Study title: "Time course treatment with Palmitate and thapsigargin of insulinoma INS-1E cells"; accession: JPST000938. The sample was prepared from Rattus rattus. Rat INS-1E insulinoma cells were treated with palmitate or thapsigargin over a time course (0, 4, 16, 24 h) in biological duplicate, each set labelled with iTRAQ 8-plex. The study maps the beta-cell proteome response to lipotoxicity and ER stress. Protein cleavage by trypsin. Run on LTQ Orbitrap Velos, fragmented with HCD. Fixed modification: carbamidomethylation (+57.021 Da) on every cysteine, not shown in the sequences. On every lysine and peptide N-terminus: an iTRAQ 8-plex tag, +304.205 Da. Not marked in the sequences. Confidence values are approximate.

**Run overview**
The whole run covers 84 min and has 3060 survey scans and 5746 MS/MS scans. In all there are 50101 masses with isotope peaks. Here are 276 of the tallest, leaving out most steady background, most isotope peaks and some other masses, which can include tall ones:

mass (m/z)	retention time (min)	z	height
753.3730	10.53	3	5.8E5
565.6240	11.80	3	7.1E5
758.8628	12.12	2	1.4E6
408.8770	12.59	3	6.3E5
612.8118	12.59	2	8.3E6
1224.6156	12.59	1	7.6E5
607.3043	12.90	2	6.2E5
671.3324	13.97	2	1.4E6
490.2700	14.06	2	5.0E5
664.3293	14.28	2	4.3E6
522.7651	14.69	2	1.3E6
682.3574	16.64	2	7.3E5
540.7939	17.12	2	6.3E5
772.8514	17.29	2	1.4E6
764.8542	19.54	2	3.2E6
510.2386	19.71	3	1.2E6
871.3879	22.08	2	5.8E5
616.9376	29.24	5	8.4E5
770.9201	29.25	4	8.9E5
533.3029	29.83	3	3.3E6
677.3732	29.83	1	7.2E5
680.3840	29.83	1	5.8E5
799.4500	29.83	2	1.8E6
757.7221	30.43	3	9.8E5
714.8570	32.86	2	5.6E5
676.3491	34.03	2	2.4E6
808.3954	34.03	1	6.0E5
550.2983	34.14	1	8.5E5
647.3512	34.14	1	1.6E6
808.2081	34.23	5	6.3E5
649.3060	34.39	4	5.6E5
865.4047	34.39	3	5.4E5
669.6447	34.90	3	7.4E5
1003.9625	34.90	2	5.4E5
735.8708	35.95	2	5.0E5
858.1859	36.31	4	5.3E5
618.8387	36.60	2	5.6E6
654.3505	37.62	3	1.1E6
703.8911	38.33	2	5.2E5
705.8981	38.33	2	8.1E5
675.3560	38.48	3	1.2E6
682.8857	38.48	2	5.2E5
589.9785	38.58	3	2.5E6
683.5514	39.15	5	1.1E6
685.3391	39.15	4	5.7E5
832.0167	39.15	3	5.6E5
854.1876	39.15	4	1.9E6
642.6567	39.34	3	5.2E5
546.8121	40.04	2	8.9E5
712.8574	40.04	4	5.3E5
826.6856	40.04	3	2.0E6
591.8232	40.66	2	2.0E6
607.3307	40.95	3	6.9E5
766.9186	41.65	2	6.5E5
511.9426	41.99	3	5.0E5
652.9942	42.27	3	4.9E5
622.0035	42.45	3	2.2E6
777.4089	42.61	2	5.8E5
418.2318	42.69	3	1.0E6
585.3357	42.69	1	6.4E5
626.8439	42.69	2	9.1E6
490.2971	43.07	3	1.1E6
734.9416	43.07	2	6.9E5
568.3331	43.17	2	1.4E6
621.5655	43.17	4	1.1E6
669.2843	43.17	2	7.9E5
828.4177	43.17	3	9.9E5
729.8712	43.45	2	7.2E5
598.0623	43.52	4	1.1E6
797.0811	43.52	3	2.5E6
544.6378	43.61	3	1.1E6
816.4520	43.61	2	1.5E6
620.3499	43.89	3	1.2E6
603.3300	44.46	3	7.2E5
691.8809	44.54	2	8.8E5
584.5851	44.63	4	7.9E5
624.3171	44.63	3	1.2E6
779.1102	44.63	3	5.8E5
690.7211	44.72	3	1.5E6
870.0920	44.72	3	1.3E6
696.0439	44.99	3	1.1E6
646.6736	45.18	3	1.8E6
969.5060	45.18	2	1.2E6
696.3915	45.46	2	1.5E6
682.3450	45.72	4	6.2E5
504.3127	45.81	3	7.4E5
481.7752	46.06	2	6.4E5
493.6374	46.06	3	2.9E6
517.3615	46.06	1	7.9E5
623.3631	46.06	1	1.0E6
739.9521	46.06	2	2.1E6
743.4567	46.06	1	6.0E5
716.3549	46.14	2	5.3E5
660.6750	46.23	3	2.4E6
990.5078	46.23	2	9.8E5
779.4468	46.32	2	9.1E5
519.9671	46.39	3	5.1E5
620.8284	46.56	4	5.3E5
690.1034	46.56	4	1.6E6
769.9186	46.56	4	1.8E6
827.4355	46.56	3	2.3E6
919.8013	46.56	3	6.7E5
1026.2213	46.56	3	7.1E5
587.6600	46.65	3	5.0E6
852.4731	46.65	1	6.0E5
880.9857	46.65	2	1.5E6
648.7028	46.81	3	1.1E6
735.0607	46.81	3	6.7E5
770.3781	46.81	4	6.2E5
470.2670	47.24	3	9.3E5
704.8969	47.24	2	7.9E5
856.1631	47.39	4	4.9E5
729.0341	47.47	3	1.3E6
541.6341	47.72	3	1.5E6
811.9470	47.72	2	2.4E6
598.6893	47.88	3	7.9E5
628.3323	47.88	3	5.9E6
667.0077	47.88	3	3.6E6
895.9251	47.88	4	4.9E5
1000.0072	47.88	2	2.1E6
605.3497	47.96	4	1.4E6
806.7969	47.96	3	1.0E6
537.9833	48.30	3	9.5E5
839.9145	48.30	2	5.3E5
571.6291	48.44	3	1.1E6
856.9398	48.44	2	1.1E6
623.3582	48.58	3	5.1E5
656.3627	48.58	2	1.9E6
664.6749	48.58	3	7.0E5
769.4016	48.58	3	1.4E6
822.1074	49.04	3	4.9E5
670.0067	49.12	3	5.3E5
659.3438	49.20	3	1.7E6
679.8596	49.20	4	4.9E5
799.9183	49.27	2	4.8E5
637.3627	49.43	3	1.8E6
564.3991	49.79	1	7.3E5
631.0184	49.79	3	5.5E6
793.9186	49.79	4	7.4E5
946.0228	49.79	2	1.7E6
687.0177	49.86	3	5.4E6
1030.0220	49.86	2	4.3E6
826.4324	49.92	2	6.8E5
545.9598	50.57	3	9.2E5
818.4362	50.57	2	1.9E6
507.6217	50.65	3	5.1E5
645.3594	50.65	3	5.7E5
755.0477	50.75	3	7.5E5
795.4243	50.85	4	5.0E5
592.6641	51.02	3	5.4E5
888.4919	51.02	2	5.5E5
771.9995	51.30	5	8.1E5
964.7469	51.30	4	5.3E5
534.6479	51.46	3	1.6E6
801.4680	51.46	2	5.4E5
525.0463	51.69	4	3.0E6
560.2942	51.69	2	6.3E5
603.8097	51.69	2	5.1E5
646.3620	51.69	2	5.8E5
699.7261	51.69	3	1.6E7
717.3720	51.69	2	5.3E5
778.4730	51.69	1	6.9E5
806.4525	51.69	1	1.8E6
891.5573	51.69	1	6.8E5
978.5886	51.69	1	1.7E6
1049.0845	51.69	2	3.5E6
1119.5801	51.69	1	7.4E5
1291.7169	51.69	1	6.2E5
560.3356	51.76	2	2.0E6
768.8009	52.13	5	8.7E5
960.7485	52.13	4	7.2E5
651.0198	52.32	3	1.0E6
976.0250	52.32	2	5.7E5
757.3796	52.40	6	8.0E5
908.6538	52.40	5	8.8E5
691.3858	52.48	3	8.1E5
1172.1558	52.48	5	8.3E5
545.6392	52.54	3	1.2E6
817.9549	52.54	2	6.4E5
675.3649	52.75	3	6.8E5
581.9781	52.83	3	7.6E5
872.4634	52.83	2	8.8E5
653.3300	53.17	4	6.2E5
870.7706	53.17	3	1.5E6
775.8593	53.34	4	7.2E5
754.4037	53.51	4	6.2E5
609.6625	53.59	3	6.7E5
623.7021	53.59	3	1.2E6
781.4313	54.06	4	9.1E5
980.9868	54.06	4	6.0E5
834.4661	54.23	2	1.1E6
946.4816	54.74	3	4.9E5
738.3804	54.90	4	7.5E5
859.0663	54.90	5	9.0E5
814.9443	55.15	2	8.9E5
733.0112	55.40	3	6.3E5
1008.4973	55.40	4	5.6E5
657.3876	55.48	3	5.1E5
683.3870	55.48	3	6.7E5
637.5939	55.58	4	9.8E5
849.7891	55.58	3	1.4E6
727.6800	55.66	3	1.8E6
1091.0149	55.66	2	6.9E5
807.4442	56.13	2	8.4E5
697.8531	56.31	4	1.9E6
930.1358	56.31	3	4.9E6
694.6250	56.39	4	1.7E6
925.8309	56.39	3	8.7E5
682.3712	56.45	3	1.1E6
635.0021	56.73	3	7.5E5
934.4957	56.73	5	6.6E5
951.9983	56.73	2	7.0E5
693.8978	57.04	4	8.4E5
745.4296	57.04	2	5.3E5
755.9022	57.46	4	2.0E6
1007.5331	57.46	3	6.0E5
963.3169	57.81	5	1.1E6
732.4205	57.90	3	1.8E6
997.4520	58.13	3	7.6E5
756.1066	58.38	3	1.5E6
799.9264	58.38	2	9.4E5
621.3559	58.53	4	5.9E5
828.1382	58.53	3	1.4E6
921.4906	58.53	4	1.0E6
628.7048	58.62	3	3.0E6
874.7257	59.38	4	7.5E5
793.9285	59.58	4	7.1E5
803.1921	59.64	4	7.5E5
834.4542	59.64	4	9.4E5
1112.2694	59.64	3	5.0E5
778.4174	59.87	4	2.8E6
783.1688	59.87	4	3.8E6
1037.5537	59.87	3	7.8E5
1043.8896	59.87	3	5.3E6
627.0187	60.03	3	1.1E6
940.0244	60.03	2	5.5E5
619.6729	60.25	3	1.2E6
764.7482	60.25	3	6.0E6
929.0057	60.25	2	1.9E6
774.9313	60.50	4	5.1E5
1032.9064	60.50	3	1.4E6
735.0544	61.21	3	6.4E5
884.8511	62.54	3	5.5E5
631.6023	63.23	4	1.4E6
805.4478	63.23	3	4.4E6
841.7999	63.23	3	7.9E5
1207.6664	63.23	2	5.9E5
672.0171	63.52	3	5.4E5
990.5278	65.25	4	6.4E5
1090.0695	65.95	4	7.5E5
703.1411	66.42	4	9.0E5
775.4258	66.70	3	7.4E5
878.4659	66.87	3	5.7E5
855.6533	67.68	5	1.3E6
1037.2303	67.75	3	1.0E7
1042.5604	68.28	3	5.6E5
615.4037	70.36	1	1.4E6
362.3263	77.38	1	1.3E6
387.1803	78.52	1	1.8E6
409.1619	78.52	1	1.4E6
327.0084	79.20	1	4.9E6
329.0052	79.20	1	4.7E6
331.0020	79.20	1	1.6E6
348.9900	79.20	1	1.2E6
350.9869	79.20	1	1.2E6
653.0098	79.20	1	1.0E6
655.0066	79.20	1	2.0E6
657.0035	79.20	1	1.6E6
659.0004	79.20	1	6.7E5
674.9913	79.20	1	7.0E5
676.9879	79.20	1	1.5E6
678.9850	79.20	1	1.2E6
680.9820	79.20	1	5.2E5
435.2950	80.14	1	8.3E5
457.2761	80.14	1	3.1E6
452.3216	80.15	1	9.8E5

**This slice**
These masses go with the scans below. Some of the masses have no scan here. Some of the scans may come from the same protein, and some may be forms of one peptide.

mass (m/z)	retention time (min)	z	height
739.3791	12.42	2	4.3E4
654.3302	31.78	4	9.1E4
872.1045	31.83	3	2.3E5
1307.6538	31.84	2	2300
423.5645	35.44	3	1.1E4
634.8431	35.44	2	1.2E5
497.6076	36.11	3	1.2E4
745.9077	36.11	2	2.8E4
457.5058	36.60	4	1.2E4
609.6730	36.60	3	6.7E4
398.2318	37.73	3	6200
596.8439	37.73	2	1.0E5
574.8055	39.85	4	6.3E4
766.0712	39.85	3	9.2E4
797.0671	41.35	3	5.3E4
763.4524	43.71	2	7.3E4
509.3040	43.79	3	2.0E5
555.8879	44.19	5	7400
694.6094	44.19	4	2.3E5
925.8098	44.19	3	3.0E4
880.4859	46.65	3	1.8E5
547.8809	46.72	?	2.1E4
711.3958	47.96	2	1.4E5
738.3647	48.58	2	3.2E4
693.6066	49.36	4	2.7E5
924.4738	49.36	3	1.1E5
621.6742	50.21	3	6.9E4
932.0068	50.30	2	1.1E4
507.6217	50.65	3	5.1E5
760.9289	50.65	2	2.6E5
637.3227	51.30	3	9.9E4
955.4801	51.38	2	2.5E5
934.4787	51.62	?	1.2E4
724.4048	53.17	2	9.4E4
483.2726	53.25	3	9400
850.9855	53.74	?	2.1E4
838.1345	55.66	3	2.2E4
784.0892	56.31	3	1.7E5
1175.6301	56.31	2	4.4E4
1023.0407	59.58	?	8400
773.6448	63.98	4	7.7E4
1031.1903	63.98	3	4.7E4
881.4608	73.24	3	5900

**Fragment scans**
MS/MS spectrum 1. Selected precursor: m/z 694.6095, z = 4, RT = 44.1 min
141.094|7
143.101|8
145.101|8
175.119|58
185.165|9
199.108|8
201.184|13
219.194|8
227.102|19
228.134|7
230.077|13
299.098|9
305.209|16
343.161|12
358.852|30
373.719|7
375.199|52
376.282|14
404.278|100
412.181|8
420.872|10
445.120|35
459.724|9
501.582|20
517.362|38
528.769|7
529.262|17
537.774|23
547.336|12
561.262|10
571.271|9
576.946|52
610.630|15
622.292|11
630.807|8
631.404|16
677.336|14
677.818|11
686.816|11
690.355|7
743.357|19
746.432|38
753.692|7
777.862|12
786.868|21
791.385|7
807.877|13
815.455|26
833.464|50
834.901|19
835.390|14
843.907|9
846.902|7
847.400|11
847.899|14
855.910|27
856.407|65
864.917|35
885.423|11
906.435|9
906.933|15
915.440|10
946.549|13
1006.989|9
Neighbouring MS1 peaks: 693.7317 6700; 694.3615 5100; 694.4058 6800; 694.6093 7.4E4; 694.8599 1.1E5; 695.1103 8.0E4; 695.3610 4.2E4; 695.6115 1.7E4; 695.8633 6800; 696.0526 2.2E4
Peak assignments: 175.12 y1 +R, 375.20 y3 +AE, 561.26 y5 +AD, 459.72 y9^2, 537.77 y10^2 +R, 358.85 y10^3, 630.81 y12^2 +AD, 420.87 y12^3, 501.58 y14^3 +IE, 864.92 y16^2 +PE, 576.95 y16^3, 915.44 y17^2 +T, 610.63 y17^3, 677.34 y19^3 +SL, 753.69 y21^3 +ND, 791.39 y22^3 +L, 404.28 b1 +V, 517.36 b2 +L, 631.40 b3 +N, 746.43 b4 +D, 833.46 b5 +S, 946.55 b6 +L, 528.77 y10-H2O^2, 529.26 y10-NH3^2, 622.29 y12-NH3^2, 686.82 y13-NH3^2, 743.36 y14-NH3^2, 807.88 y15-NH3^2, 855.91 y16-H2O^2, 856.41 y16-NH3^2, 906.44 y17-H2O^2, 906.93 y17-NH3^2, 1006.99 y19-NH3^2, 815.46 b5-H2O, 376.28 a1, 690.36 prec-NH3^4, 199.11 internal-TP, 227.10 internal-PE, 228.13 internal-LN, 230.08 internal-ND, 343.16 internal-LND, 305.21 whole tag
Candidate: VLNDSLTPEIEADRSGGRADAER
Match probability: 99%
Not ruled out: none in contention
Protein: Dachshund family transcription factor 1 (Dach1, F1M0Y6, Rattus norvegicus)

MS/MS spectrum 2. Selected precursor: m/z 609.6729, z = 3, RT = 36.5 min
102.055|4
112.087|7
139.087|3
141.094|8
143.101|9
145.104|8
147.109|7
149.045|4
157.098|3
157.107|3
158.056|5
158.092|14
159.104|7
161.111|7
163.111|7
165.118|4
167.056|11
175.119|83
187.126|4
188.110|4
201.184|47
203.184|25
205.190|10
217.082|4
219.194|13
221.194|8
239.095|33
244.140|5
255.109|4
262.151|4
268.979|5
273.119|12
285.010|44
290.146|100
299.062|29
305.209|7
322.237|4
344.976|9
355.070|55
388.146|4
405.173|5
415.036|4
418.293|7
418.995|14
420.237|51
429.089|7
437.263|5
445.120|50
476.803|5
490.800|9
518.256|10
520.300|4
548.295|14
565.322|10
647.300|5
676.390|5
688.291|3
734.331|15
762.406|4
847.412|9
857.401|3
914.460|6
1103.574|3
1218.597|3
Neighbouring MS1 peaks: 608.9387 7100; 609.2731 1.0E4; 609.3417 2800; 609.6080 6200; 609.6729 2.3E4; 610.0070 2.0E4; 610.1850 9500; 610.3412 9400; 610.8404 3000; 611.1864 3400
Peak assignments: 175.12 y1 +R, 290.15 y2 +D, 405.17 y3 +D, 518.26 y4 +L, 647.30 y5 +E, 734.33 y6 +S, 847.41 y7 +L, 420.24 b1 +D, 548.30 b2 +Q, 490.80 b3^2 +K, 157.11 y1-H2O, 158.09 y1-NH3, 273.12 y2-NH3, 388.15 y3-NH3, 520.30 a2, 102.06 imm E, 112.09 imm R-NH3, 305.21 whole tag
Candidate: DQKLSELDDR
Match probability: 99%
Not ruled out: none in contention
Protein: Vesicle-associated membrane protein 3 (Vamp3, P63025, Rattus norvegicus) (or a close relative)

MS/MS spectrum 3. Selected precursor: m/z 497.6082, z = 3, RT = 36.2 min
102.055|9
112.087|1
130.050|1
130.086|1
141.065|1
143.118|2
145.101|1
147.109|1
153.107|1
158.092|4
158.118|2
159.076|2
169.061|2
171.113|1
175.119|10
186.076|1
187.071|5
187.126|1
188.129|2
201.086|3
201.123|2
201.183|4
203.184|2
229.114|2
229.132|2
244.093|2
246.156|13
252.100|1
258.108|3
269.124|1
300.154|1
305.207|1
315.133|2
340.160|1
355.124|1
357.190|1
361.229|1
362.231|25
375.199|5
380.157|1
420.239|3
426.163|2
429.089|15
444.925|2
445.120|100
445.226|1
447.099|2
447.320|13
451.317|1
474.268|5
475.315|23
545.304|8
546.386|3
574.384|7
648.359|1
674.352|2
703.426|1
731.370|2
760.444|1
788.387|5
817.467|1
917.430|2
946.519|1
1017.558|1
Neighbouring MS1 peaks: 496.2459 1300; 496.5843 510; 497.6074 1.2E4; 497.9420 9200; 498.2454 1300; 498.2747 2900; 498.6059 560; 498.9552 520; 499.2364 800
Peak assignments: 175.12 y1 +R, 246.16 y2 +A, 375.20 y3 +E, 474.27 y4 +V, 545.30 y5 +A, 674.35 y6 +E, 731.37 y7 +G, 788.39 y8 +G, 917.43 y9 +E, 362.23 b1 +G, 475.32 b2 +L, 574.38 b3 +V, 703.43 b4 +E, 760.44 b5 +G, 817.47 b6 +G, 946.52 b7 +E, 1017.56 b8 +A, 158.09 y1-NH3, 229.13 y2-NH3, 357.19 y3-H2O, 447.32 a2, 546.39 a3, 143.12 internal-AV-CO, 159.08 internal-EG-CO, 169.06 internal-EG-H2O, 171.11 internal-AV, 187.07 internal-EG, 201.09 internal-EA, 201.12 internal-VE-CO, 229.11 internal-VE, 244.09 internal-EGG, 258.11 internal-GEA, 300.15 internal-EAV, 315.13 internal-GGEA, 102.06 imm E, 112.09 imm R-NH3, 305.21 whole tag
Candidate: GLVEGGEAVEAR
Match probability: 99%
Not ruled out: none in contention
Protein: Cingulin (Cgn, A0ABK0LBY8, Rattus norvegicus)

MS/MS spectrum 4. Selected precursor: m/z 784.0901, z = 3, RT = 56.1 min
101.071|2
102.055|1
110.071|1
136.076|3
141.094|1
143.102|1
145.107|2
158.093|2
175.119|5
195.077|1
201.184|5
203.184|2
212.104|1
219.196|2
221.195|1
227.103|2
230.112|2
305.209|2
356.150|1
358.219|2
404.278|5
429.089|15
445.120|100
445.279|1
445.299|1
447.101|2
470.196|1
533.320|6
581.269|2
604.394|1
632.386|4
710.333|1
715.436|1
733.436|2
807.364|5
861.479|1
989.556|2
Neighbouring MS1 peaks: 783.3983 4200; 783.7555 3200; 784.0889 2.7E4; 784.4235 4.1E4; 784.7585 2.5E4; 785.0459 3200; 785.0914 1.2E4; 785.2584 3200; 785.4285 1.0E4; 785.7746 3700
Peak assignments: 175.12 y1 +R, 581.27 y4 +ENY, 807.36 y6 +PE, 404.28 b1 +V, 533.32 b2 +E, 632.39 b3 +V, 733.44 b4 +T, 861.48 b5 +Q, 989.56 b6 +Q, 158.09 y1-NH3, 715.44 b4-H2O, 604.39 a3, 356.15 internal-PEE, 101.07 imm Q, 102.06 imm E, 136.08 imm Y, 305.21 whole tag
Candidate: VEVTQQVLQTLPEENYR
Match probability: 99%
Not ruled out: none in contention
Protein: Rho GTPase activating protein 1 (Arhgap1, A0A0G2JYR5, Rattus norvegicus)

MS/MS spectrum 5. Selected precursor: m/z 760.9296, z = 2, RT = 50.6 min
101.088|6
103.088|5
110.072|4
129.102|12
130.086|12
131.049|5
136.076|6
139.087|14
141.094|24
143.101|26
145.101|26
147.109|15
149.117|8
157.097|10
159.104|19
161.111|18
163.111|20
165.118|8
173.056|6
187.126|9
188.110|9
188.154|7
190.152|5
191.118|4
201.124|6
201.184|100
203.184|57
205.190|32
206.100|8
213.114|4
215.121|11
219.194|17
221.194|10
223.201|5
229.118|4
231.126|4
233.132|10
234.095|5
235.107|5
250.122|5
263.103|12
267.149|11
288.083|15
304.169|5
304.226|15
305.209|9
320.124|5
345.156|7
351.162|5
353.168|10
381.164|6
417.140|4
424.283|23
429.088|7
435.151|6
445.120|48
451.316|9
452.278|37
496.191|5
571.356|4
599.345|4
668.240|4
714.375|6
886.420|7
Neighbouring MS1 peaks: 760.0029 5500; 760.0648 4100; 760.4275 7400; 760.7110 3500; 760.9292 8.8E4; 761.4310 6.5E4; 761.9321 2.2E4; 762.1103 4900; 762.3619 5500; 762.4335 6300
Peak assignments: 451.32 y1 +K, 452.28 b1 +F, 599.35 b2 +F, 714.38 b3 +D, 886.42 b5 +GD, 424.28 a1, 571.36 a2, 305.21 whole tag
Candidate: FFDGDLAK
Match probability: 90%
Not ruled out: none in contention
Protein: Glucosamine-6-phosphate isomerase (Gnpda1, A0A8I6AB87, Rattus norvegicus)

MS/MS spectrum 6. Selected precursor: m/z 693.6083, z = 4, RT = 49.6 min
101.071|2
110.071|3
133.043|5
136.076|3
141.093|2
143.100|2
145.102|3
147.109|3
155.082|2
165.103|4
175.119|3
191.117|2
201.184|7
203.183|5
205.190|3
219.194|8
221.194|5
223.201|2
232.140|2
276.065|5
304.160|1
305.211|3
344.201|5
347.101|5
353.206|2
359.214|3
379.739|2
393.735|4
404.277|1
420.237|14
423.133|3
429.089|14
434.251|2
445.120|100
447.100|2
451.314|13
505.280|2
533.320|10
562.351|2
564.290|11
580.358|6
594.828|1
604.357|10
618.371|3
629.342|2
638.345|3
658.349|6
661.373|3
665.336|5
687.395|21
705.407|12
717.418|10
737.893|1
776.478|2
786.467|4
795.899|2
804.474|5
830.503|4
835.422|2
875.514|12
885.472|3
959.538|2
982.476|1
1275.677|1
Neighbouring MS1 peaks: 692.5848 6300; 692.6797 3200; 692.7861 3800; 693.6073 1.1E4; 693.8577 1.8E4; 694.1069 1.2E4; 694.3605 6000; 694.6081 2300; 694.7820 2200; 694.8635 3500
Peak assignments: 451.31 y1 +K, 580.36 y2 +E, 717.42 y3 +H, 359.21 y3^2, 830.50 y4 +I, 959.54 y5 +E, 594.83 y7^2 +TQ, 1275.68 y8 +S, 638.35 y8^2, 737.89 y10^2 +AQ, 420.24 b1 +D, 533.32 b2 +L, 604.36 b3 +A, 705.41 b4 +T, 804.47 b5 +V, 875.51 b6 +A, 562.35 y2-H2O, 629.34 y8-H2O^2, 687.40 b4-H2O, 786.47 b5-H2O, 776.48 a5, 347.10 internal-CDA, 423.13 internal-FCD, 101.07 imm Q, 110.07 imm H, 133.04 imm C(cam), 305.21 whole tag
Candidate: DLATVAFCDAQSTQEIHEK
Match probability: 99%
Not ruled out: none in contention
Protein: C-terminal-binding protein 2 (Ctbp2, Q9EQH5, Rattus norvegicus)

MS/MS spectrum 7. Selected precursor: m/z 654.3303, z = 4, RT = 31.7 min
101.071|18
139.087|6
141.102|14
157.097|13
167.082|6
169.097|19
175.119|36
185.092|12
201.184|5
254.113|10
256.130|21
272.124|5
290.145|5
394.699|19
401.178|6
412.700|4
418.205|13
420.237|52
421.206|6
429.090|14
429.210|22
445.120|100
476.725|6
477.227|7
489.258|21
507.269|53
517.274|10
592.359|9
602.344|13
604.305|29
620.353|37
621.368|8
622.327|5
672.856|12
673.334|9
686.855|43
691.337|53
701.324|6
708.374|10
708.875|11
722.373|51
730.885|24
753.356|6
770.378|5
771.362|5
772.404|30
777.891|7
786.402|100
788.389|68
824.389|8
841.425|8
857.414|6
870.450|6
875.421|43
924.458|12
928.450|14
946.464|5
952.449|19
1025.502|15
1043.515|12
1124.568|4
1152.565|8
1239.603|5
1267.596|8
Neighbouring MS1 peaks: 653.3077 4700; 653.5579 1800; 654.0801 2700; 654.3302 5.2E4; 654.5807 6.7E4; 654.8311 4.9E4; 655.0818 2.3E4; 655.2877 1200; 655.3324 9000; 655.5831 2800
Peak assignments: 175.12 y1 +R, 290.15 y2 +D, 418.21 y3 +Q, 517.27 y4 +V, 604.31 y5 +S, 691.34 y6 +S, 788.39 y7 +P, 394.70 y7^2, 875.42 y8 +S, 946.46 y9 +A, 1043.52 y10 +P, 420.24 b1 +D, 507.27 b2 +S, 620.35 b3 +L, 622.33 b9^2, 686.86 b10^2 +E, 722.37 b11^2 +A, 786.40 b12^2 +Q, 870.45 b14^2 +PA, 401.18 y3-NH3, 673.33 y6-H2O, 770.38 y7-H2O, 771.36 y7-NH3, 857.41 y8-H2O, 429.21 y8-H2O^2, 928.45 y9-H2O, 1025.50 y10-H2O, 489.26 b2-H2O, 602.34 b3-H2O, 777.89 b12-NH3^2, 592.36 a3, 141.10 internal-PA-CO, 157.10 internal-PS-CO, 167.08 internal-PS-H2O, 169.10 internal-PA, 185.09 internal-PS, 254.11 internal-SPS-H2O, 256.13 internal-PAS, 272.12 internal-SPS, 101.07 imm Q
Candidate: DSLPSGPREEAQPASPSSVQDR
Match probability: 99%
Not ruled out: none in contention
Protein: MIA SH3 domain ER export factor 3 (Mia3, A0ABK0LMS4, Rattus norvegicus)

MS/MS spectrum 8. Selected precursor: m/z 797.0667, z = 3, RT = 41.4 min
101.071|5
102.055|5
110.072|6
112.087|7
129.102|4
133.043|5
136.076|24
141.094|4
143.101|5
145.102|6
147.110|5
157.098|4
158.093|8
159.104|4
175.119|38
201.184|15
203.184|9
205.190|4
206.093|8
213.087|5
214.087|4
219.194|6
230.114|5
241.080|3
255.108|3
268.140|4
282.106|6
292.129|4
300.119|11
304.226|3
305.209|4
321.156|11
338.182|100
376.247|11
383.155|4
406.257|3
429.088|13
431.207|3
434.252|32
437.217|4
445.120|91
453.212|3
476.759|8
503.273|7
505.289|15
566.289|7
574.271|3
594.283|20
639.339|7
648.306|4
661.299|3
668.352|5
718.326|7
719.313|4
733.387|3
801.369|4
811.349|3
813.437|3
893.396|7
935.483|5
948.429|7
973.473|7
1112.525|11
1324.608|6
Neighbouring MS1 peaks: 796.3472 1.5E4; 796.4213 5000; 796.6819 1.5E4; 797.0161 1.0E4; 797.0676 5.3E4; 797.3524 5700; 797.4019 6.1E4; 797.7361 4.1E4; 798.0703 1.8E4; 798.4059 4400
Peak assignments: 175.12 y1 +R, 338.18 y2 +Y, 453.21 y3 +D, 811.35 y6 +TQE, 1112.53 y9 +STI, 1324.61 y11 +PD, 376.25 b1 +A, 505.29 b2 +E, 668.35 b3 +Y, 476.76 b5^2 +QR, 639.34 b8^2 +IPD, 733.39 b10^2 +ST, 158.09 y1-NH3, 321.16 y2-NH3, 935.48 b5-NH3, 213.09 internal-PD, 230.11 internal-TQ, 282.11 internal-PDS-H2O, 292.13 internal-YQ, 300.12 internal-PDS, 101.07 imm Q, 102.06 imm E, 112.09 imm R-NH3, 136.08 imm Y, 305.21 whole tag
Candidate: AEYQRIPDSTITQEDYR
Match probability: 99%
Not ruled out: none in contention
Protein: Extracellular tyrosine-protein kinase PKDCC (Pkdcc, A0A8I5ZP57, Rattus norvegicus)

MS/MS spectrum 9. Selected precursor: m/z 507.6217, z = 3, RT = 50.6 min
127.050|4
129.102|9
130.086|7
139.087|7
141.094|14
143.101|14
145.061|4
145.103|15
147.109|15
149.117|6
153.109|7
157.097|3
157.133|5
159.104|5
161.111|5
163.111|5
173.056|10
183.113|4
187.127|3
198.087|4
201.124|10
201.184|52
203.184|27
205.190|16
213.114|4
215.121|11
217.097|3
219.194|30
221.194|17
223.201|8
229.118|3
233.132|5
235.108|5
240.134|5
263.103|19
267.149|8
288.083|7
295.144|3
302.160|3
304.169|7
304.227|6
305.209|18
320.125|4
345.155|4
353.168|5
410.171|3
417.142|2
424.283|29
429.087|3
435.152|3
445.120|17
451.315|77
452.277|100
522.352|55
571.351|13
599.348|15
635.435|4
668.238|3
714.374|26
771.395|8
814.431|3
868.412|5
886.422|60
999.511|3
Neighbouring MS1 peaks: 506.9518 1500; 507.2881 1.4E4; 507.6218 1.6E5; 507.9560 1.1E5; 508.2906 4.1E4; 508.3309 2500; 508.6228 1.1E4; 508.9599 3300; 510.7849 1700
Same neutral mass as scan 5, at another charge and at about the same time. Recurring here: that scan's b1, b2, b3, b5 and y1.
Peak assignments: 451.32 y1 +K, 522.35 y2 +A, 635.44 y3 +L, 452.28 b1 +F, 599.35 b2 +F, 714.37 b3 +D, 771.40 b4 +G, 886.42 b5 +D, 999.51 b6 +L, 868.41 b5-H2O, 424.28 a1, 571.35 a2, 145.06 internal-DG-CO, 173.06 internal-DG, 201.12 internal-DL-CO, 229.12 internal-DL, 235.11 internal-FD-CO, 263.10 internal-FD, 288.08 internal-DGD, 320.13 internal-FDG, 435.15 internal-FDGD, 305.21 whole tag
Candidate: FFDGDLAK
Match probability: 99%
Not ruled out: none in contention
Protein: Glucosamine-6-phosphate isomerase (Gnpda1, A0A8I6AB87, Rattus norvegicus)

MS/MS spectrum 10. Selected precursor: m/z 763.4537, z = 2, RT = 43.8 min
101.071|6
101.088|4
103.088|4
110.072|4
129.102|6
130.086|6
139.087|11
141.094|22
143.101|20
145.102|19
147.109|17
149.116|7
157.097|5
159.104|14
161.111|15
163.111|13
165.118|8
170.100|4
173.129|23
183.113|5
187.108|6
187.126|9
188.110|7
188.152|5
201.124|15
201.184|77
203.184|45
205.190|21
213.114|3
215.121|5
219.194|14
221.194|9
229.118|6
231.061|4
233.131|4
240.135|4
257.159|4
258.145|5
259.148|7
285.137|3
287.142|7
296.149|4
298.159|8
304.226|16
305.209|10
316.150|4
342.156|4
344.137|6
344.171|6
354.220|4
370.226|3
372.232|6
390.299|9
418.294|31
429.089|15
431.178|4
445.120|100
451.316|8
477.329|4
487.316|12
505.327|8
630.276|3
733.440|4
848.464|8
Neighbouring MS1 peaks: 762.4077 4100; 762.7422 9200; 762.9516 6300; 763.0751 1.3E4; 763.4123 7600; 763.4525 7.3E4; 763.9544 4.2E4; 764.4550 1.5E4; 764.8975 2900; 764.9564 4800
Peak assignments: 451.32 y1 +K, 418.29 b1 +L, 505.33 b2 +S, 733.44 b4 +LD, 848.46 b5 +D, 487.32 b2-H2O, 390.30 a1, 477.33 a2, 101.07 imm Q, 305.21 whole tag
Candidate: LSLDDVQK
Match probability: 90%
Not ruled out: none in contention
Protein: Nipped-B protein (Nipbl, A0A0G2K0J4, Rattus norvegicus)

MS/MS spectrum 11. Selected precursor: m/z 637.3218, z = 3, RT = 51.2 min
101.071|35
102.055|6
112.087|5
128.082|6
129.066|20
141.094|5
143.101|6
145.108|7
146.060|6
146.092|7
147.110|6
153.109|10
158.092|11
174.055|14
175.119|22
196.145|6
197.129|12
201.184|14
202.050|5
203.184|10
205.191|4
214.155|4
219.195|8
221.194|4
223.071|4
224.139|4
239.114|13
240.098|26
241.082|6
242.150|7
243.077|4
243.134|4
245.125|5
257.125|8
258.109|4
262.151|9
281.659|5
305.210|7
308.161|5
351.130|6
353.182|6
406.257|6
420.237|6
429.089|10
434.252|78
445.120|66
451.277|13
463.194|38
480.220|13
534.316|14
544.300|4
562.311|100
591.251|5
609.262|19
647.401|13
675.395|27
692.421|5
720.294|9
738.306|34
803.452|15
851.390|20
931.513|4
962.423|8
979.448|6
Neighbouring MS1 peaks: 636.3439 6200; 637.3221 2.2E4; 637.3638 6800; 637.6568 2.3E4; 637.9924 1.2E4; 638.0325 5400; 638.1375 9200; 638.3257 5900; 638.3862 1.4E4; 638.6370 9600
Peak assignments: 175.12 y1 +R, 262.15 y2 +S, 480.22 y3 +W[+31.9898], 609.26 y4 +E, 738.31 y5 +E, 851.39 y6 +I, 979.45 y7 +Q, 434.25 b1 +E, 562.31 b2 +Q, 675.40 b3 +L, 803.45 b4 +Q, 931.51 b5 +Q, 158.09 y1-NH3, 245.13 y2-NH3, 463.19 y3-NH3, 591.25 y4-H2O, 720.29 y5-H2O, 962.42 y7-NH3, 544.30 b2-H2O, 406.26 a1, 534.32 a2, 647.40 a3, 214.16 internal-QL-CO, 242.15 internal-QL, 243.13 internal-IE, 257.13 internal-QQ, 101.07 imm Q, 102.06 imm E, 112.09 imm R-NH3, 305.21 whole tag
Candidate: EQLQQQIEEW[+31.9898]SR
Match probability: 90%
Not ruled out: none in contention
Protein: MIA SH3 domain ER export factor 3 (Mia3, A0ABK0LMS4, Rattus norvegicus)

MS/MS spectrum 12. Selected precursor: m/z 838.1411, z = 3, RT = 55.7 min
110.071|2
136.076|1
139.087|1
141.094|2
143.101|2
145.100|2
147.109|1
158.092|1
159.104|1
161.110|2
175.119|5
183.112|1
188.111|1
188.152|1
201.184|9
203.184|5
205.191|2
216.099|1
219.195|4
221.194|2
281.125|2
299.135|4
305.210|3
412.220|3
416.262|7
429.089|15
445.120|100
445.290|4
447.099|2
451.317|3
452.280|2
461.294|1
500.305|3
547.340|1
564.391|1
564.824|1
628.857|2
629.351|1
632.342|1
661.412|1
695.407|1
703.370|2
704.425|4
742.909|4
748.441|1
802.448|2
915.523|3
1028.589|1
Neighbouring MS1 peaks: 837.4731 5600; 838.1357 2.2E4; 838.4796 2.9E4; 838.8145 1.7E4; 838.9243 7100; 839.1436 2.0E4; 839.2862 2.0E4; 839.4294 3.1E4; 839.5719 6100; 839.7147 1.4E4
Peak assignments: 175.12 y1 +R, 159.10 y3^2 +AA, 416.26 y4 +V, 632.34 y6 +TD, 703.37 y7 +A, 802.45 y8 +V, 915.52 y9 +L, 1028.59 y10 +I, 452.28 b1 +F, 500.31 b3^2 +KD, 564.82 b4^2 +E, 628.86 b5^2 +Q, 742.91 b7^2 +ID, 158.09 y1-NH3, 305.21 whole tag, 629.35 b5^2 M+1
Candidate: FKDEQIDILVATDVAAR
Match probability: 99%
Not ruled out: none in contention
Protein: Probable ATP-dependent RNA helicase DDX27 (Ddx27, B1H269, Rattus norvegicus)

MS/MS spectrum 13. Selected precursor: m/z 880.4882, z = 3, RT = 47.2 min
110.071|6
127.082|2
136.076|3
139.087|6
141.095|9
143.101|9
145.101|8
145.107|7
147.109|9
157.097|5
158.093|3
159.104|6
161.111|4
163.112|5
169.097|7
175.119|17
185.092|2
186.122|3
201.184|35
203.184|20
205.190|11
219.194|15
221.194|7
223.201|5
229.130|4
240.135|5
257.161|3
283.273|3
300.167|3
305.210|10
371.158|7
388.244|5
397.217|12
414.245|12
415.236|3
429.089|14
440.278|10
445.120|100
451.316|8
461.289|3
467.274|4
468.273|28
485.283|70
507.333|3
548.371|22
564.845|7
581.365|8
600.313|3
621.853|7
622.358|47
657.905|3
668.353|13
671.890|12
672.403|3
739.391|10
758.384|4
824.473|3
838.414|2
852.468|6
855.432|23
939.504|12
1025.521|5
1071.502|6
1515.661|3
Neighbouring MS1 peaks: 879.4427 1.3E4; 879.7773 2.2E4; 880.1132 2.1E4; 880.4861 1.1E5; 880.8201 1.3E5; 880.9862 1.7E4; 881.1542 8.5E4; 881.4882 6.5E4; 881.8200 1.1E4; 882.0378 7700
Peak assignments: 175.12 y1 +R, 159.10 y3^2 +AA, 414.25 y4 +P, 485.28 y5 +A, 600.31 y6 +D, 758.38 y8 +SA, 855.43 y9 +P, 1071.50 y11 +SE, 468.27 b1 +Y, 581.37 b2 +I, 507.33 b3^2 +K, 564.85 b4^2 +D, 622.36 b5^2 +D, 671.89 b6^2 +V, 158.09 y1-NH3, 229.13 y2-NH3, 300.17 y3-NH3, 397.22 y4-NH3, 838.41 y9-NH3, 440.28 a1, 240.14 internal-APA, 371.16 internal-PSAD, 136.08 imm Y, 305.21 whole tag
Candidate: YIKDDVILSEPSADAPAAR
Match probability: 99%
Not ruled out: none in contention
Protein: Integral membrane protein 2B (Itm2b, Q5XIE8, Rattus norvegicus)

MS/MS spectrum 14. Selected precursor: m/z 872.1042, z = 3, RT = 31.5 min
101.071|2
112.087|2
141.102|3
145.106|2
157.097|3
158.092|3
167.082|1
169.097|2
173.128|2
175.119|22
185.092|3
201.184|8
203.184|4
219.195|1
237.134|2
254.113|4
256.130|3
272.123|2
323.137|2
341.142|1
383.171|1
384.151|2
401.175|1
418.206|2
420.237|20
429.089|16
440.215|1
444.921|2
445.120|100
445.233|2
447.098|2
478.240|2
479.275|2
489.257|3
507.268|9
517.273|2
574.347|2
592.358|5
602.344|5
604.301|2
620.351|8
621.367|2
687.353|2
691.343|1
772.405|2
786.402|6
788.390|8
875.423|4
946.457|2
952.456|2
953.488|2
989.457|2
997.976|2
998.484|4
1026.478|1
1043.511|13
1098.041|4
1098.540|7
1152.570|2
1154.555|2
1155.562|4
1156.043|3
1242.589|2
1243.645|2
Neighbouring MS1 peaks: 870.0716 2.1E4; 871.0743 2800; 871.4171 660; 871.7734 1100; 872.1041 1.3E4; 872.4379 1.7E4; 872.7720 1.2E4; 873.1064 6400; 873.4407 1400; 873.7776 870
The same neutral mass as scan 7, in a different charge state and at about the same time. Shared peaks include scan 7's y3, y4, y5, y6, y7, y8, y9 and y10.
Peak assignments: 175.12 y1 +R, 418.21 y3 +QD, 517.27 y4 +V, 604.30 y5 +S, 691.34 y6 +S, 788.39 y7 +P, 875.42 y8 +S, 946.46 y9 +A, 1043.51 y10 +P, 1242.59 y12 +AQ, 997.98 y19^2, 1098.04 y21^2 +SL, 420.24 b1 +D, 507.27 b2 +S, 620.35 b3 +L, 1243.65 b9, 786.40 b12^2 +EAQ, 158.09 y1-NH3, 401.18 y3-NH3, 1026.48 y10-NH3, 1154.56 y11-NH3, 989.46 y19-NH3^2, 489.26 b2-H2O, 602.34 b3-H2O, 953.49 b16-H2O^2, 479.28 a2, 592.36 a3, 141.10 internal-PA-CO, 157.10 internal-PS-CO, 167.08 internal-PS-H2O, 169.10 internal-PA, 185.09 internal-PS, 254.11 internal-SPS-H2O, 256.13 internal-PAS, 272.12 internal-SPS, 440.22 internal-PASPS, 101.07 imm Q, 112.09 imm R-NH3, 998.48 y19^2 M+1, 1098.54 y21^2 M+1
Candidate: DSLPSGPREEAQPASPSSVQDR
Match probability: 99%
Not ruled out: none in contention
Protein: MIA SH3 domain ER export factor 3 (Mia3, A0ABK0LMS4, Rattus norvegicus)

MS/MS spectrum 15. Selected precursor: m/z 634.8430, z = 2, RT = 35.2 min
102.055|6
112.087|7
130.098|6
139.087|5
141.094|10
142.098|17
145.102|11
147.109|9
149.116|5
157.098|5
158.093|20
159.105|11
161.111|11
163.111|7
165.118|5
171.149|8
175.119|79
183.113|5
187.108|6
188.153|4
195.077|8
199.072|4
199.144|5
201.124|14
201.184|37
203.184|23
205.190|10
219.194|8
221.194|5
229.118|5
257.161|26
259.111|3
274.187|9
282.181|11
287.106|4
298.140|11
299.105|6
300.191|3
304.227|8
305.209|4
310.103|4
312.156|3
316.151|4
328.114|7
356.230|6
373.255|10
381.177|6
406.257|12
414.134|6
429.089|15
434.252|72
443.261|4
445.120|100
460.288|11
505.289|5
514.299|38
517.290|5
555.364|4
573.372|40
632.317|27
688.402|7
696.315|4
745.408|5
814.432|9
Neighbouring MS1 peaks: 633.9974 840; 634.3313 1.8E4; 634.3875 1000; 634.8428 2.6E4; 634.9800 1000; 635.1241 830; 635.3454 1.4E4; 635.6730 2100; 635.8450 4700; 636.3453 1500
Peak assignments: 175.12 y1 +R, 274.19 y2 +V, 373.26 y3 +V, 460.29 y4 +S, 573.37 y5 +L, 688.40 y6 +D, 434.25 b1 +E, 696.32 b3 +M[+15.9949]D, 158.09 y1-NH3, 257.16 y2-NH3, 356.23 y3-NH3, 443.26 y4-NH3, 555.36 y5-H2O, 517.29 b2-CH4SO, 632.32 b3-CH4SO, 745.41 b4-CH4SO, 406.26 a1, 282.18 internal-LSV-H2O, 298.14 internal-DLS-H2O, 300.19 internal-LSV, 316.15 internal-DLS, 102.06 imm E, 112.09 imm R-NH3, 305.21 whole tag
Candidate: EM[+15.9949]DLSVVR
Match probability: 99%
Not ruled out: none in contention
Protein: Nuclear factor NF-kappa-B p105 subunit (Nfkb1, Q63369, Rattus norvegicus)

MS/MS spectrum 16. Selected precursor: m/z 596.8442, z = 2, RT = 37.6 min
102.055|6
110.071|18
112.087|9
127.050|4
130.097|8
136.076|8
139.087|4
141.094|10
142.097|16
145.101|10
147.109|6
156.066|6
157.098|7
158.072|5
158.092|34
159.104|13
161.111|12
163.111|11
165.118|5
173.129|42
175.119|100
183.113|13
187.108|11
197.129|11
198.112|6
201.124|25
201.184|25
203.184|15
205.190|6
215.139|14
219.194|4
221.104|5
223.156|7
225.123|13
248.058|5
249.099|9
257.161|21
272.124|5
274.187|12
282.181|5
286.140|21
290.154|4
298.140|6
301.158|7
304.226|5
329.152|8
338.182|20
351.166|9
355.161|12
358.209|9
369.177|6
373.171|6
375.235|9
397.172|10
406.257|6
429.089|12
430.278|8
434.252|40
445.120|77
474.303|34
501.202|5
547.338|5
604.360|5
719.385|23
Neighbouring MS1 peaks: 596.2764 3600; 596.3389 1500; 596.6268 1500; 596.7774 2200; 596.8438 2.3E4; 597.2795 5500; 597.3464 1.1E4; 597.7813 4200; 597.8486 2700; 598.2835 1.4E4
Peak assignments: 175.12 y1 +R, 274.19 y2 +V, 375.24 y3 +T, 474.30 y4 +V, 434.25 b1 +E, 547.34 b2 +L, 604.36 b3 +G, 719.39 b4 +D, 158.09 y1-NH3, 257.16 y2-NH3, 358.21 y3-NH3, 406.26 a1, 272.12 internal-GDV, 286.14 internal-LGD, 373.17 internal-GDVT, 102.06 imm E, 112.09 imm R-NH3
Candidate: ELGDVTVR
Match probability: 99%
Not ruled out: none in contention
Protein: Roundabout guidance receptor 2 (Robo2, A0ABK0LCL0, Rattus norvegicus)

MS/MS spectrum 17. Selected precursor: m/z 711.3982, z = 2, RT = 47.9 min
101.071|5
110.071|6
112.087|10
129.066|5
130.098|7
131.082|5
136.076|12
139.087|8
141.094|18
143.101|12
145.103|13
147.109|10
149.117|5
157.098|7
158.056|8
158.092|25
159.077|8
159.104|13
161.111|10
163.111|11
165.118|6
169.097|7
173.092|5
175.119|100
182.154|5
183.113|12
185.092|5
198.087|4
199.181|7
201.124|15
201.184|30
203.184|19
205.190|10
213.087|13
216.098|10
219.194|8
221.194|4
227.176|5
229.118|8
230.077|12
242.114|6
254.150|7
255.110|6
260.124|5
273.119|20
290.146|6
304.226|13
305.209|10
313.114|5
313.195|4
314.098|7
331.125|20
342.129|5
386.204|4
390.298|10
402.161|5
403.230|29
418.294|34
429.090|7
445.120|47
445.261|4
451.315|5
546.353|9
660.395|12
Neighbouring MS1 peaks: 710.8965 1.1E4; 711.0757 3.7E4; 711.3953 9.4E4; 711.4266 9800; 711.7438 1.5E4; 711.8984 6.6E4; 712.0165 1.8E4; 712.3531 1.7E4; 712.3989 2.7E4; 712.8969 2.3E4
Peak assignments: 175.12 y1 +R, 290.15 y2 +D, 403.23 y3 +L, 418.29 b1 +I, 158.09 y1-NH3, 273.12 y2-NH3, 386.20 y3-NH3, 390.30 a1, 242.11 internal-SAT-H2O, 260.12 internal-SAT, 313.11 internal-TND-H2O, 331.13 internal-TND, 402.16 internal-ATND, 112.09 imm R-NH3, 305.21 whole tag
Candidate: ILSATNDLDR
Match probability: 90%
Not ruled out: none in contention
Protein: Mediator of RNA polymerase II transcription subunit 16 (Med16, A6K8V2, Rattus norvegicus)

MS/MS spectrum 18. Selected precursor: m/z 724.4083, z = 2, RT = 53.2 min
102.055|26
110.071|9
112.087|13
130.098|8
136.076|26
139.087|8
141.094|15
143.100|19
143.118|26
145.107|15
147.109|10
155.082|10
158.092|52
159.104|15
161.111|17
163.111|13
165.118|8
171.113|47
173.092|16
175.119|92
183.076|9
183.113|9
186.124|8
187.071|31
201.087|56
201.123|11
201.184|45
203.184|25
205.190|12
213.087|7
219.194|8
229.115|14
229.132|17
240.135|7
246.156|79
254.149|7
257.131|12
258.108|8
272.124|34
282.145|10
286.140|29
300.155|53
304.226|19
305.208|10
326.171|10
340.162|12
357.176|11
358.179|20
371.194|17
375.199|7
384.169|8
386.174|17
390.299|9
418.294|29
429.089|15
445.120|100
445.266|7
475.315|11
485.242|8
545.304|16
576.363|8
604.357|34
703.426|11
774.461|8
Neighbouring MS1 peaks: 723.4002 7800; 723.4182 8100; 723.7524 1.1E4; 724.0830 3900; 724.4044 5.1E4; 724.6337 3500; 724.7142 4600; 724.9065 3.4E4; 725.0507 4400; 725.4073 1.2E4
Peak assignments: 175.12 y1 +R, 246.16 y2 +A, 375.20 y3 +E, 545.30 y5 +AV, 418.29 b1 +L, 475.32 b2 +G, 604.36 b3 +E, 703.43 b4 +V, 774.46 b5 +A, 158.09 y1-NH3, 229.13 y2-NH3, 358.18 y3-NH3, 390.30 a1, 576.36 a3, 272.12 internal-AEA, 282.15 internal-EVA-H2O, 286.14 internal-GEV, 300.16 internal-EVA, 357.18 internal-GEVA, 371.19 internal-VAEA, 102.06 imm E, 112.09 imm R-NH3, 305.21 whole tag
Candidate: LGEVAEAVEAR
Match probability: 99%
Not ruled out: none in contention
Protein: Calcipressin-1 (Rcan1, A6JLJ9, Rattus norvegicus)

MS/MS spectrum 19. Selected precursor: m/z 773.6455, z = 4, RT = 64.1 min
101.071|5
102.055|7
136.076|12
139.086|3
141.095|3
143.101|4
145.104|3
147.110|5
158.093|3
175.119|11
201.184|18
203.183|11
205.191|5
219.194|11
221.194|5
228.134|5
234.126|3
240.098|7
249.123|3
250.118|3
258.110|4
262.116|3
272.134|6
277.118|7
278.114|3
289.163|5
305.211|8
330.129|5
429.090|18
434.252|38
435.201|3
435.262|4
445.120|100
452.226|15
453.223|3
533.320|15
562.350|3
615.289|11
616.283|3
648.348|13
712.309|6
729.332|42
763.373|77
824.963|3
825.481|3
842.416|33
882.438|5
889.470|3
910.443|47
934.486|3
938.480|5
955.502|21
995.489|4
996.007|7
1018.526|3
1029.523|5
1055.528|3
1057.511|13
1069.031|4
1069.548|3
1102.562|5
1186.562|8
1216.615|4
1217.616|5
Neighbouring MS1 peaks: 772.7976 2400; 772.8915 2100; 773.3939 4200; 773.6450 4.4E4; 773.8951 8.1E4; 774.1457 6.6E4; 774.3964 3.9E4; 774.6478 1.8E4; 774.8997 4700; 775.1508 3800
Peak assignments: 175.12 y1 +R, 289.16 y2 +N, 452.23 y3 +Y, 615.29 y4 +Y, 729.33 y5 +N, 842.42 y6 +I, 955.50 y7 +L, 1102.56 y8 +F, 1216.62 y9 +N, 824.96 y10^2 +K, 889.47 y11^2 +E, 434.25 b1 +E, 533.32 b2 +V, 648.35 b3 +D, 763.37 b4 +D, 910.44 b5 +F, 1057.51 b6 +F, 1186.56 b7 +E, 938.48 b10^2 +QEK, 995.49 b11^2 +N, 1069.03 b12^2 +F, 158.09 y1-NH3, 272.13 y2-NH3, 435.20 y3-NH3, 712.31 y5-NH3, 882.44 a5, 1029.52 a6, 228.13 internal-IN, 234.13 internal-NF-CO, 240.10 internal-EQ-H2O, 249.12 internal-FE-CO, 250.12 internal-NY-CO, 258.11 internal-EQ, 262.12 internal-NF, 277.12 internal-FE, 278.11 internal-NY, 330.13 internal-VDD, 562.35 internal-EK, 101.07 imm Q, 102.06 imm E, 136.08 imm Y, 305.21 whole tag, 435.26 b1 M+1, 453.22 y3 M+1, 616.28 y4 M+1, 996.01 b11^2 M+1, 1069.55 b12^2 M+1, 1217.62 y9 M+1
Candidate: EVDDFFEQEKNFLINYYNR
Match probability: 99%
Not ruled out: none in contention
Protein: Sorting nexin-5 (Snx5, B1H267, Rattus norvegicus)

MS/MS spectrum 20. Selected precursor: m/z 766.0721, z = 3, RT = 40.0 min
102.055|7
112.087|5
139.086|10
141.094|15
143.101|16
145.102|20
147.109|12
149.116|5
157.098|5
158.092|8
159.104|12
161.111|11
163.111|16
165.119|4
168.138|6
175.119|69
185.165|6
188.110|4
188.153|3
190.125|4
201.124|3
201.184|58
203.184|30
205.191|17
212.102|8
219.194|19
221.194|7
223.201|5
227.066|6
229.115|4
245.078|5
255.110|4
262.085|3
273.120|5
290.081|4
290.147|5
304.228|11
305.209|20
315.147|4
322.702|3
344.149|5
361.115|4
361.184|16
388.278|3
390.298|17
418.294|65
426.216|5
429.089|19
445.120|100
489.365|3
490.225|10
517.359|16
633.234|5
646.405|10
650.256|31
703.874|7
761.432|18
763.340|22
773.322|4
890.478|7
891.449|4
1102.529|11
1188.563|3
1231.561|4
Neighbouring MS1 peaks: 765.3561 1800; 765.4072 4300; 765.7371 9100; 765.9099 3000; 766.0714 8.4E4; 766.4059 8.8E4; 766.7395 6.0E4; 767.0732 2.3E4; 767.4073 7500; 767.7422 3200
Peak assignments: 175.12 y1 +R, 290.15 y2 +D, 361.18 y3 +A, 490.23 y4 +E, 650.26 y5 +C, 763.34 y6 +I, 703.87 y9^2 +PNK, 418.29 b1 +I, 517.36 b2 +V, 646.41 b3 +E, 761.43 b4 +D, 890.48 b5 +E, 158.09 y1-NH3, 273.12 y2-NH3, 344.15 y3-NH3, 633.23 y5-NH3, 390.30 a1, 489.37 a2, 361.12 internal-CEA, 102.06 imm E, 112.09 imm R-NH3, 305.21 whole tag
Candidate: IVEDEPNKICEADR
Match probability: 99%
Not ruled out: none in contention
Protein: Exportin-2 (Cse1l, A0ABK0L107, Rattus norvegicus)

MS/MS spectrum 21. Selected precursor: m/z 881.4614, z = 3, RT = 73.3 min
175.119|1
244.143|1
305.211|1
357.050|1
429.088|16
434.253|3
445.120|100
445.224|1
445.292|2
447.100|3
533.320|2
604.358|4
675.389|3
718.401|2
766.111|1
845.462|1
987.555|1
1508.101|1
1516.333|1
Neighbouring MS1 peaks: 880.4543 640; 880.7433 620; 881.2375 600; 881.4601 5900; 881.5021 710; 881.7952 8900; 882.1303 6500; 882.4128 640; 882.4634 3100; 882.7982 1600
Peak assignments: nothing assigned
Candidate: not identified

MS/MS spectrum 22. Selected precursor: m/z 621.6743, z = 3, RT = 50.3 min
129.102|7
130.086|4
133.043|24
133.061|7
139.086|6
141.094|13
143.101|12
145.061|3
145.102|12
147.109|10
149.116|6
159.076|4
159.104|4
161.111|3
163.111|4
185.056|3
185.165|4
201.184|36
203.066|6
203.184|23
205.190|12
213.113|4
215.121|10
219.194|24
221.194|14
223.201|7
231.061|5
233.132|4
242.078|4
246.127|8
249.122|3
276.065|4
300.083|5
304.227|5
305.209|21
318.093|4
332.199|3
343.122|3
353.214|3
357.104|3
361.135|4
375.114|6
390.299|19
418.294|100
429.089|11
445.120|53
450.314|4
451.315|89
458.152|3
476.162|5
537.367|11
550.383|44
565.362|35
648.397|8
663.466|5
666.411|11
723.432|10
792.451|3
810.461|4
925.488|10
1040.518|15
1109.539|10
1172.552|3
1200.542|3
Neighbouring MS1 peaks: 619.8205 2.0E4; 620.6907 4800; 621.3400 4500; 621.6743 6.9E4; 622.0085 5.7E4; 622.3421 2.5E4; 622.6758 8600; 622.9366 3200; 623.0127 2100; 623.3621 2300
Peak assignments: 451.32 y1 +K, 550.38 y2 +V, 663.47 y3 +L, 418.29 b1 +I, 565.36 b2 +F, 666.41 b3 +T, 723.43 b4 +G, 810.46 b5 +S, 925.49 b6 +D, 1040.52 b7 +D, 1200.54 b8 +C, 648.40 b3-H2O, 792.45 b5-H2O, 390.30 a1, 537.37 a2, 1172.55 a8, 145.06 internal-GS, 159.08 internal-TG, 185.06 internal-SD-H2O, 203.07 internal-SD, 231.06 internal-DD, 249.12 internal-FT, 276.07 internal-DC, 300.08 internal-SDD-H2O, 318.09 internal-SDD, 361.14 internal-TGSD, 375.11 internal-GSDD, 133.04 imm C(cam), 305.21 whole tag
Candidate: IFTGSDDCLVK
Match probability: 99%
Not ruled out: none in contention
Protein: Pleckstrin homology domain interacting protein (Phip, F1M3B3, Rattus norvegicus)

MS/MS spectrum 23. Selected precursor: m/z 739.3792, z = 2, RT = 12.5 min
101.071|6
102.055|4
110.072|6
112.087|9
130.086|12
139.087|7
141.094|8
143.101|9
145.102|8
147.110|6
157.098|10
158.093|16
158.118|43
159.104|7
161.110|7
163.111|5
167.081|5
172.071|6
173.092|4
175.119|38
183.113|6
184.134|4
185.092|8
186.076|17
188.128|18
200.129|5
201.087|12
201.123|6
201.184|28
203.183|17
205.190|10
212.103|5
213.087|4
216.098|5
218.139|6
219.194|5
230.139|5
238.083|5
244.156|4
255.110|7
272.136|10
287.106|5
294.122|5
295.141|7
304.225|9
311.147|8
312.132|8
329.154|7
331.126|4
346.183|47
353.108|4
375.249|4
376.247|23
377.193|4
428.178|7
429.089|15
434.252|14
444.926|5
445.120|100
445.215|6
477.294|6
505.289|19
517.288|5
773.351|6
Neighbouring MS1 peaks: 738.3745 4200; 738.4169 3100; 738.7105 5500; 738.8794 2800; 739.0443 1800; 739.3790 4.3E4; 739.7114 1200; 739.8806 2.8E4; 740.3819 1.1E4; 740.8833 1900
Peak assignments: 175.12 y1 +R, 346.18 y3 +GN, 295.14 y5^2 +QD, 773.35 y7 +PS, 376.25 b1 +A, 505.29 b2 +E, 158.09 y1-NH3, 272.14 y2-NH3, 329.15 y3-NH3, 477.29 a2, 331.13 internal-SQD, 428.18 internal-PSQD, 101.07 imm Q, 102.06 imm E, 112.09 imm R-NH3
Candidate: AEVTPSQDGNR
Match probability: 99%
Not ruled out: none in contention
Protein: Kelch-like ECH-associated protein 1 (Keap1, P57790, Rattus norvegicus)

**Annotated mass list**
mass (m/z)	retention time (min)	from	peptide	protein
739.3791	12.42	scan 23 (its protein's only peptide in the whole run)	AEVTPSQDGNR	Keap1 (rests on one peptide)
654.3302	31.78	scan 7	DSLPSGPREEAQPASPSSVQDR	Mia3
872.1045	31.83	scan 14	DSLPSGPREEAQPASPSSVQDR	Mia3
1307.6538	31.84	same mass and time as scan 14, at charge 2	DSLPSGPREEAQPASPSSVQDR	Mia3
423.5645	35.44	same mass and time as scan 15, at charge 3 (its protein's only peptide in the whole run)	EM[+15.9949]DLSVVR	Nfkb1 (rests on one peptide)
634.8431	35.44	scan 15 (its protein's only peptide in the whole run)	EM[+15.9949]DLSVVR	Nfkb1 (rests on one peptide)
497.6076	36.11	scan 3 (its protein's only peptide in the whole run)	GLVEGGEAVEAR	Cgn (rests on one peptide)
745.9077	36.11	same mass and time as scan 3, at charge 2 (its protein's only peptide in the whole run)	GLVEGGEAVEAR	Cgn (rests on one peptide)
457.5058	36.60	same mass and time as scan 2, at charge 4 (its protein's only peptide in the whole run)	DQKLSELDDR	Vamp3 (or a close relative) (rests on one peptide)
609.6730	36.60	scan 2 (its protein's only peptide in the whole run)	DQKLSELDDR	Vamp3 (or a close relative) (rests on one peptide)
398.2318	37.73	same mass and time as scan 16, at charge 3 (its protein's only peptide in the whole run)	ELGDVTVR	Robo2 (rests on one peptide)
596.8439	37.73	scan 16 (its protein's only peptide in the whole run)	ELGDVTVR	Robo2 (rests on one peptide)
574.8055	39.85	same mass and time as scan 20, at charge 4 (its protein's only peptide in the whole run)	IVEDEPNKICEADR	Cse1l (rests on one peptide)
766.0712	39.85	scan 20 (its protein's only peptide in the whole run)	IVEDEPNKICEADR	Cse1l (rests on one peptide)
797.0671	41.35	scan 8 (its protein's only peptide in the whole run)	AEYQRIPDSTITQEDYR	Pkdcc (rests on one peptide)
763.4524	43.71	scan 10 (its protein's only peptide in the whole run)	LSLDDVQK	Nipbl (rests on one peptide)
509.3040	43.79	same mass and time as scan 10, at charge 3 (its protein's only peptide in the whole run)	LSLDDVQK	Nipbl (rests on one peptide)
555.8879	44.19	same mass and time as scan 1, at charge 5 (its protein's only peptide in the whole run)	VLNDSLTPEIEADRSGGRADAER	Dach1 (rests on one peptide)
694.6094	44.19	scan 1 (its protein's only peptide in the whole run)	VLNDSLTPEIEADRSGGRADAER	Dach1 (rests on one peptide)
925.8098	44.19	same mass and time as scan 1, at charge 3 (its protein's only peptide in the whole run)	VLNDSLTPEIEADRSGGRADAER	Dach1 (rests on one peptide)
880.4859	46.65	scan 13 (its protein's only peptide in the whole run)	YIKDDVILSEPSADAPAAR	Itm2b (rests on one peptide)
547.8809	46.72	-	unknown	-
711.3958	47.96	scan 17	ILSATNDLDR	Med16
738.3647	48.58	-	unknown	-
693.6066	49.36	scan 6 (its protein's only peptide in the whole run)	DLATVAFCDAQSTQEIHEK	Ctbp2 (rests on one peptide)
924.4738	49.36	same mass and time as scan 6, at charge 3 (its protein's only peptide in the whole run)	DLATVAFCDAQSTQEIHEK	Ctbp2 (rests on one peptide)
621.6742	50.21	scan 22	IFTGSDDCLVK	Phip
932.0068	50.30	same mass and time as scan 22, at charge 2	IFTGSDDCLVK	Phip
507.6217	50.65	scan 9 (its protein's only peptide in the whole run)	FFDGDLAK	Gnpda1 (rests on one peptide)
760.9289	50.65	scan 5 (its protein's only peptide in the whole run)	FFDGDLAK	Gnpda1 (rests on one peptide)
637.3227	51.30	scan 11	EQLQQQIEEW[+31.9898]SR	Mia3
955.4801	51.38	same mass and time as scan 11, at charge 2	EQLQQQIEEW[+31.9898]SR	Mia3
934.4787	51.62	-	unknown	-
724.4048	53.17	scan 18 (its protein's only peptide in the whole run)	LGEVAEAVEAR	Rcan1 (rests on one peptide)
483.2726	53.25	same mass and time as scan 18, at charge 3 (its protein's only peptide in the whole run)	LGEVAEAVEAR	Rcan1 (rests on one peptide)
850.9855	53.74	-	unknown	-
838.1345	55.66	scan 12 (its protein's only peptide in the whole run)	FKDEQIDILVATDVAAR	Ddx27 (rests on one peptide)
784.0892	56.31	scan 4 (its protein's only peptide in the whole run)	VEVTQQVLQTLPEENYR	Arhgap1 (rests on one peptide)
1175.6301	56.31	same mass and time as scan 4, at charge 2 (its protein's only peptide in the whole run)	VEVTQQVLQTLPEENYR	Arhgap1 (rests on one peptide)
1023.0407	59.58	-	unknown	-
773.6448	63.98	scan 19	EVDDFFEQEKNFLINYYNR	Snx5
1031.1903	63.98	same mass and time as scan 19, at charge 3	EVDDFFEQEKNFLINYYNR	Snx5
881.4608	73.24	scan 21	unknown	-

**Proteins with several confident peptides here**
- Scans 7, 11 and 14: 2 peptides of MIA SH3 domain ER export factor 3 (Mia3, A0ABK0LMS4, Rattus norvegicus). These scans cover residues 1427-1438 and 1939-1960 of its 1968 residues.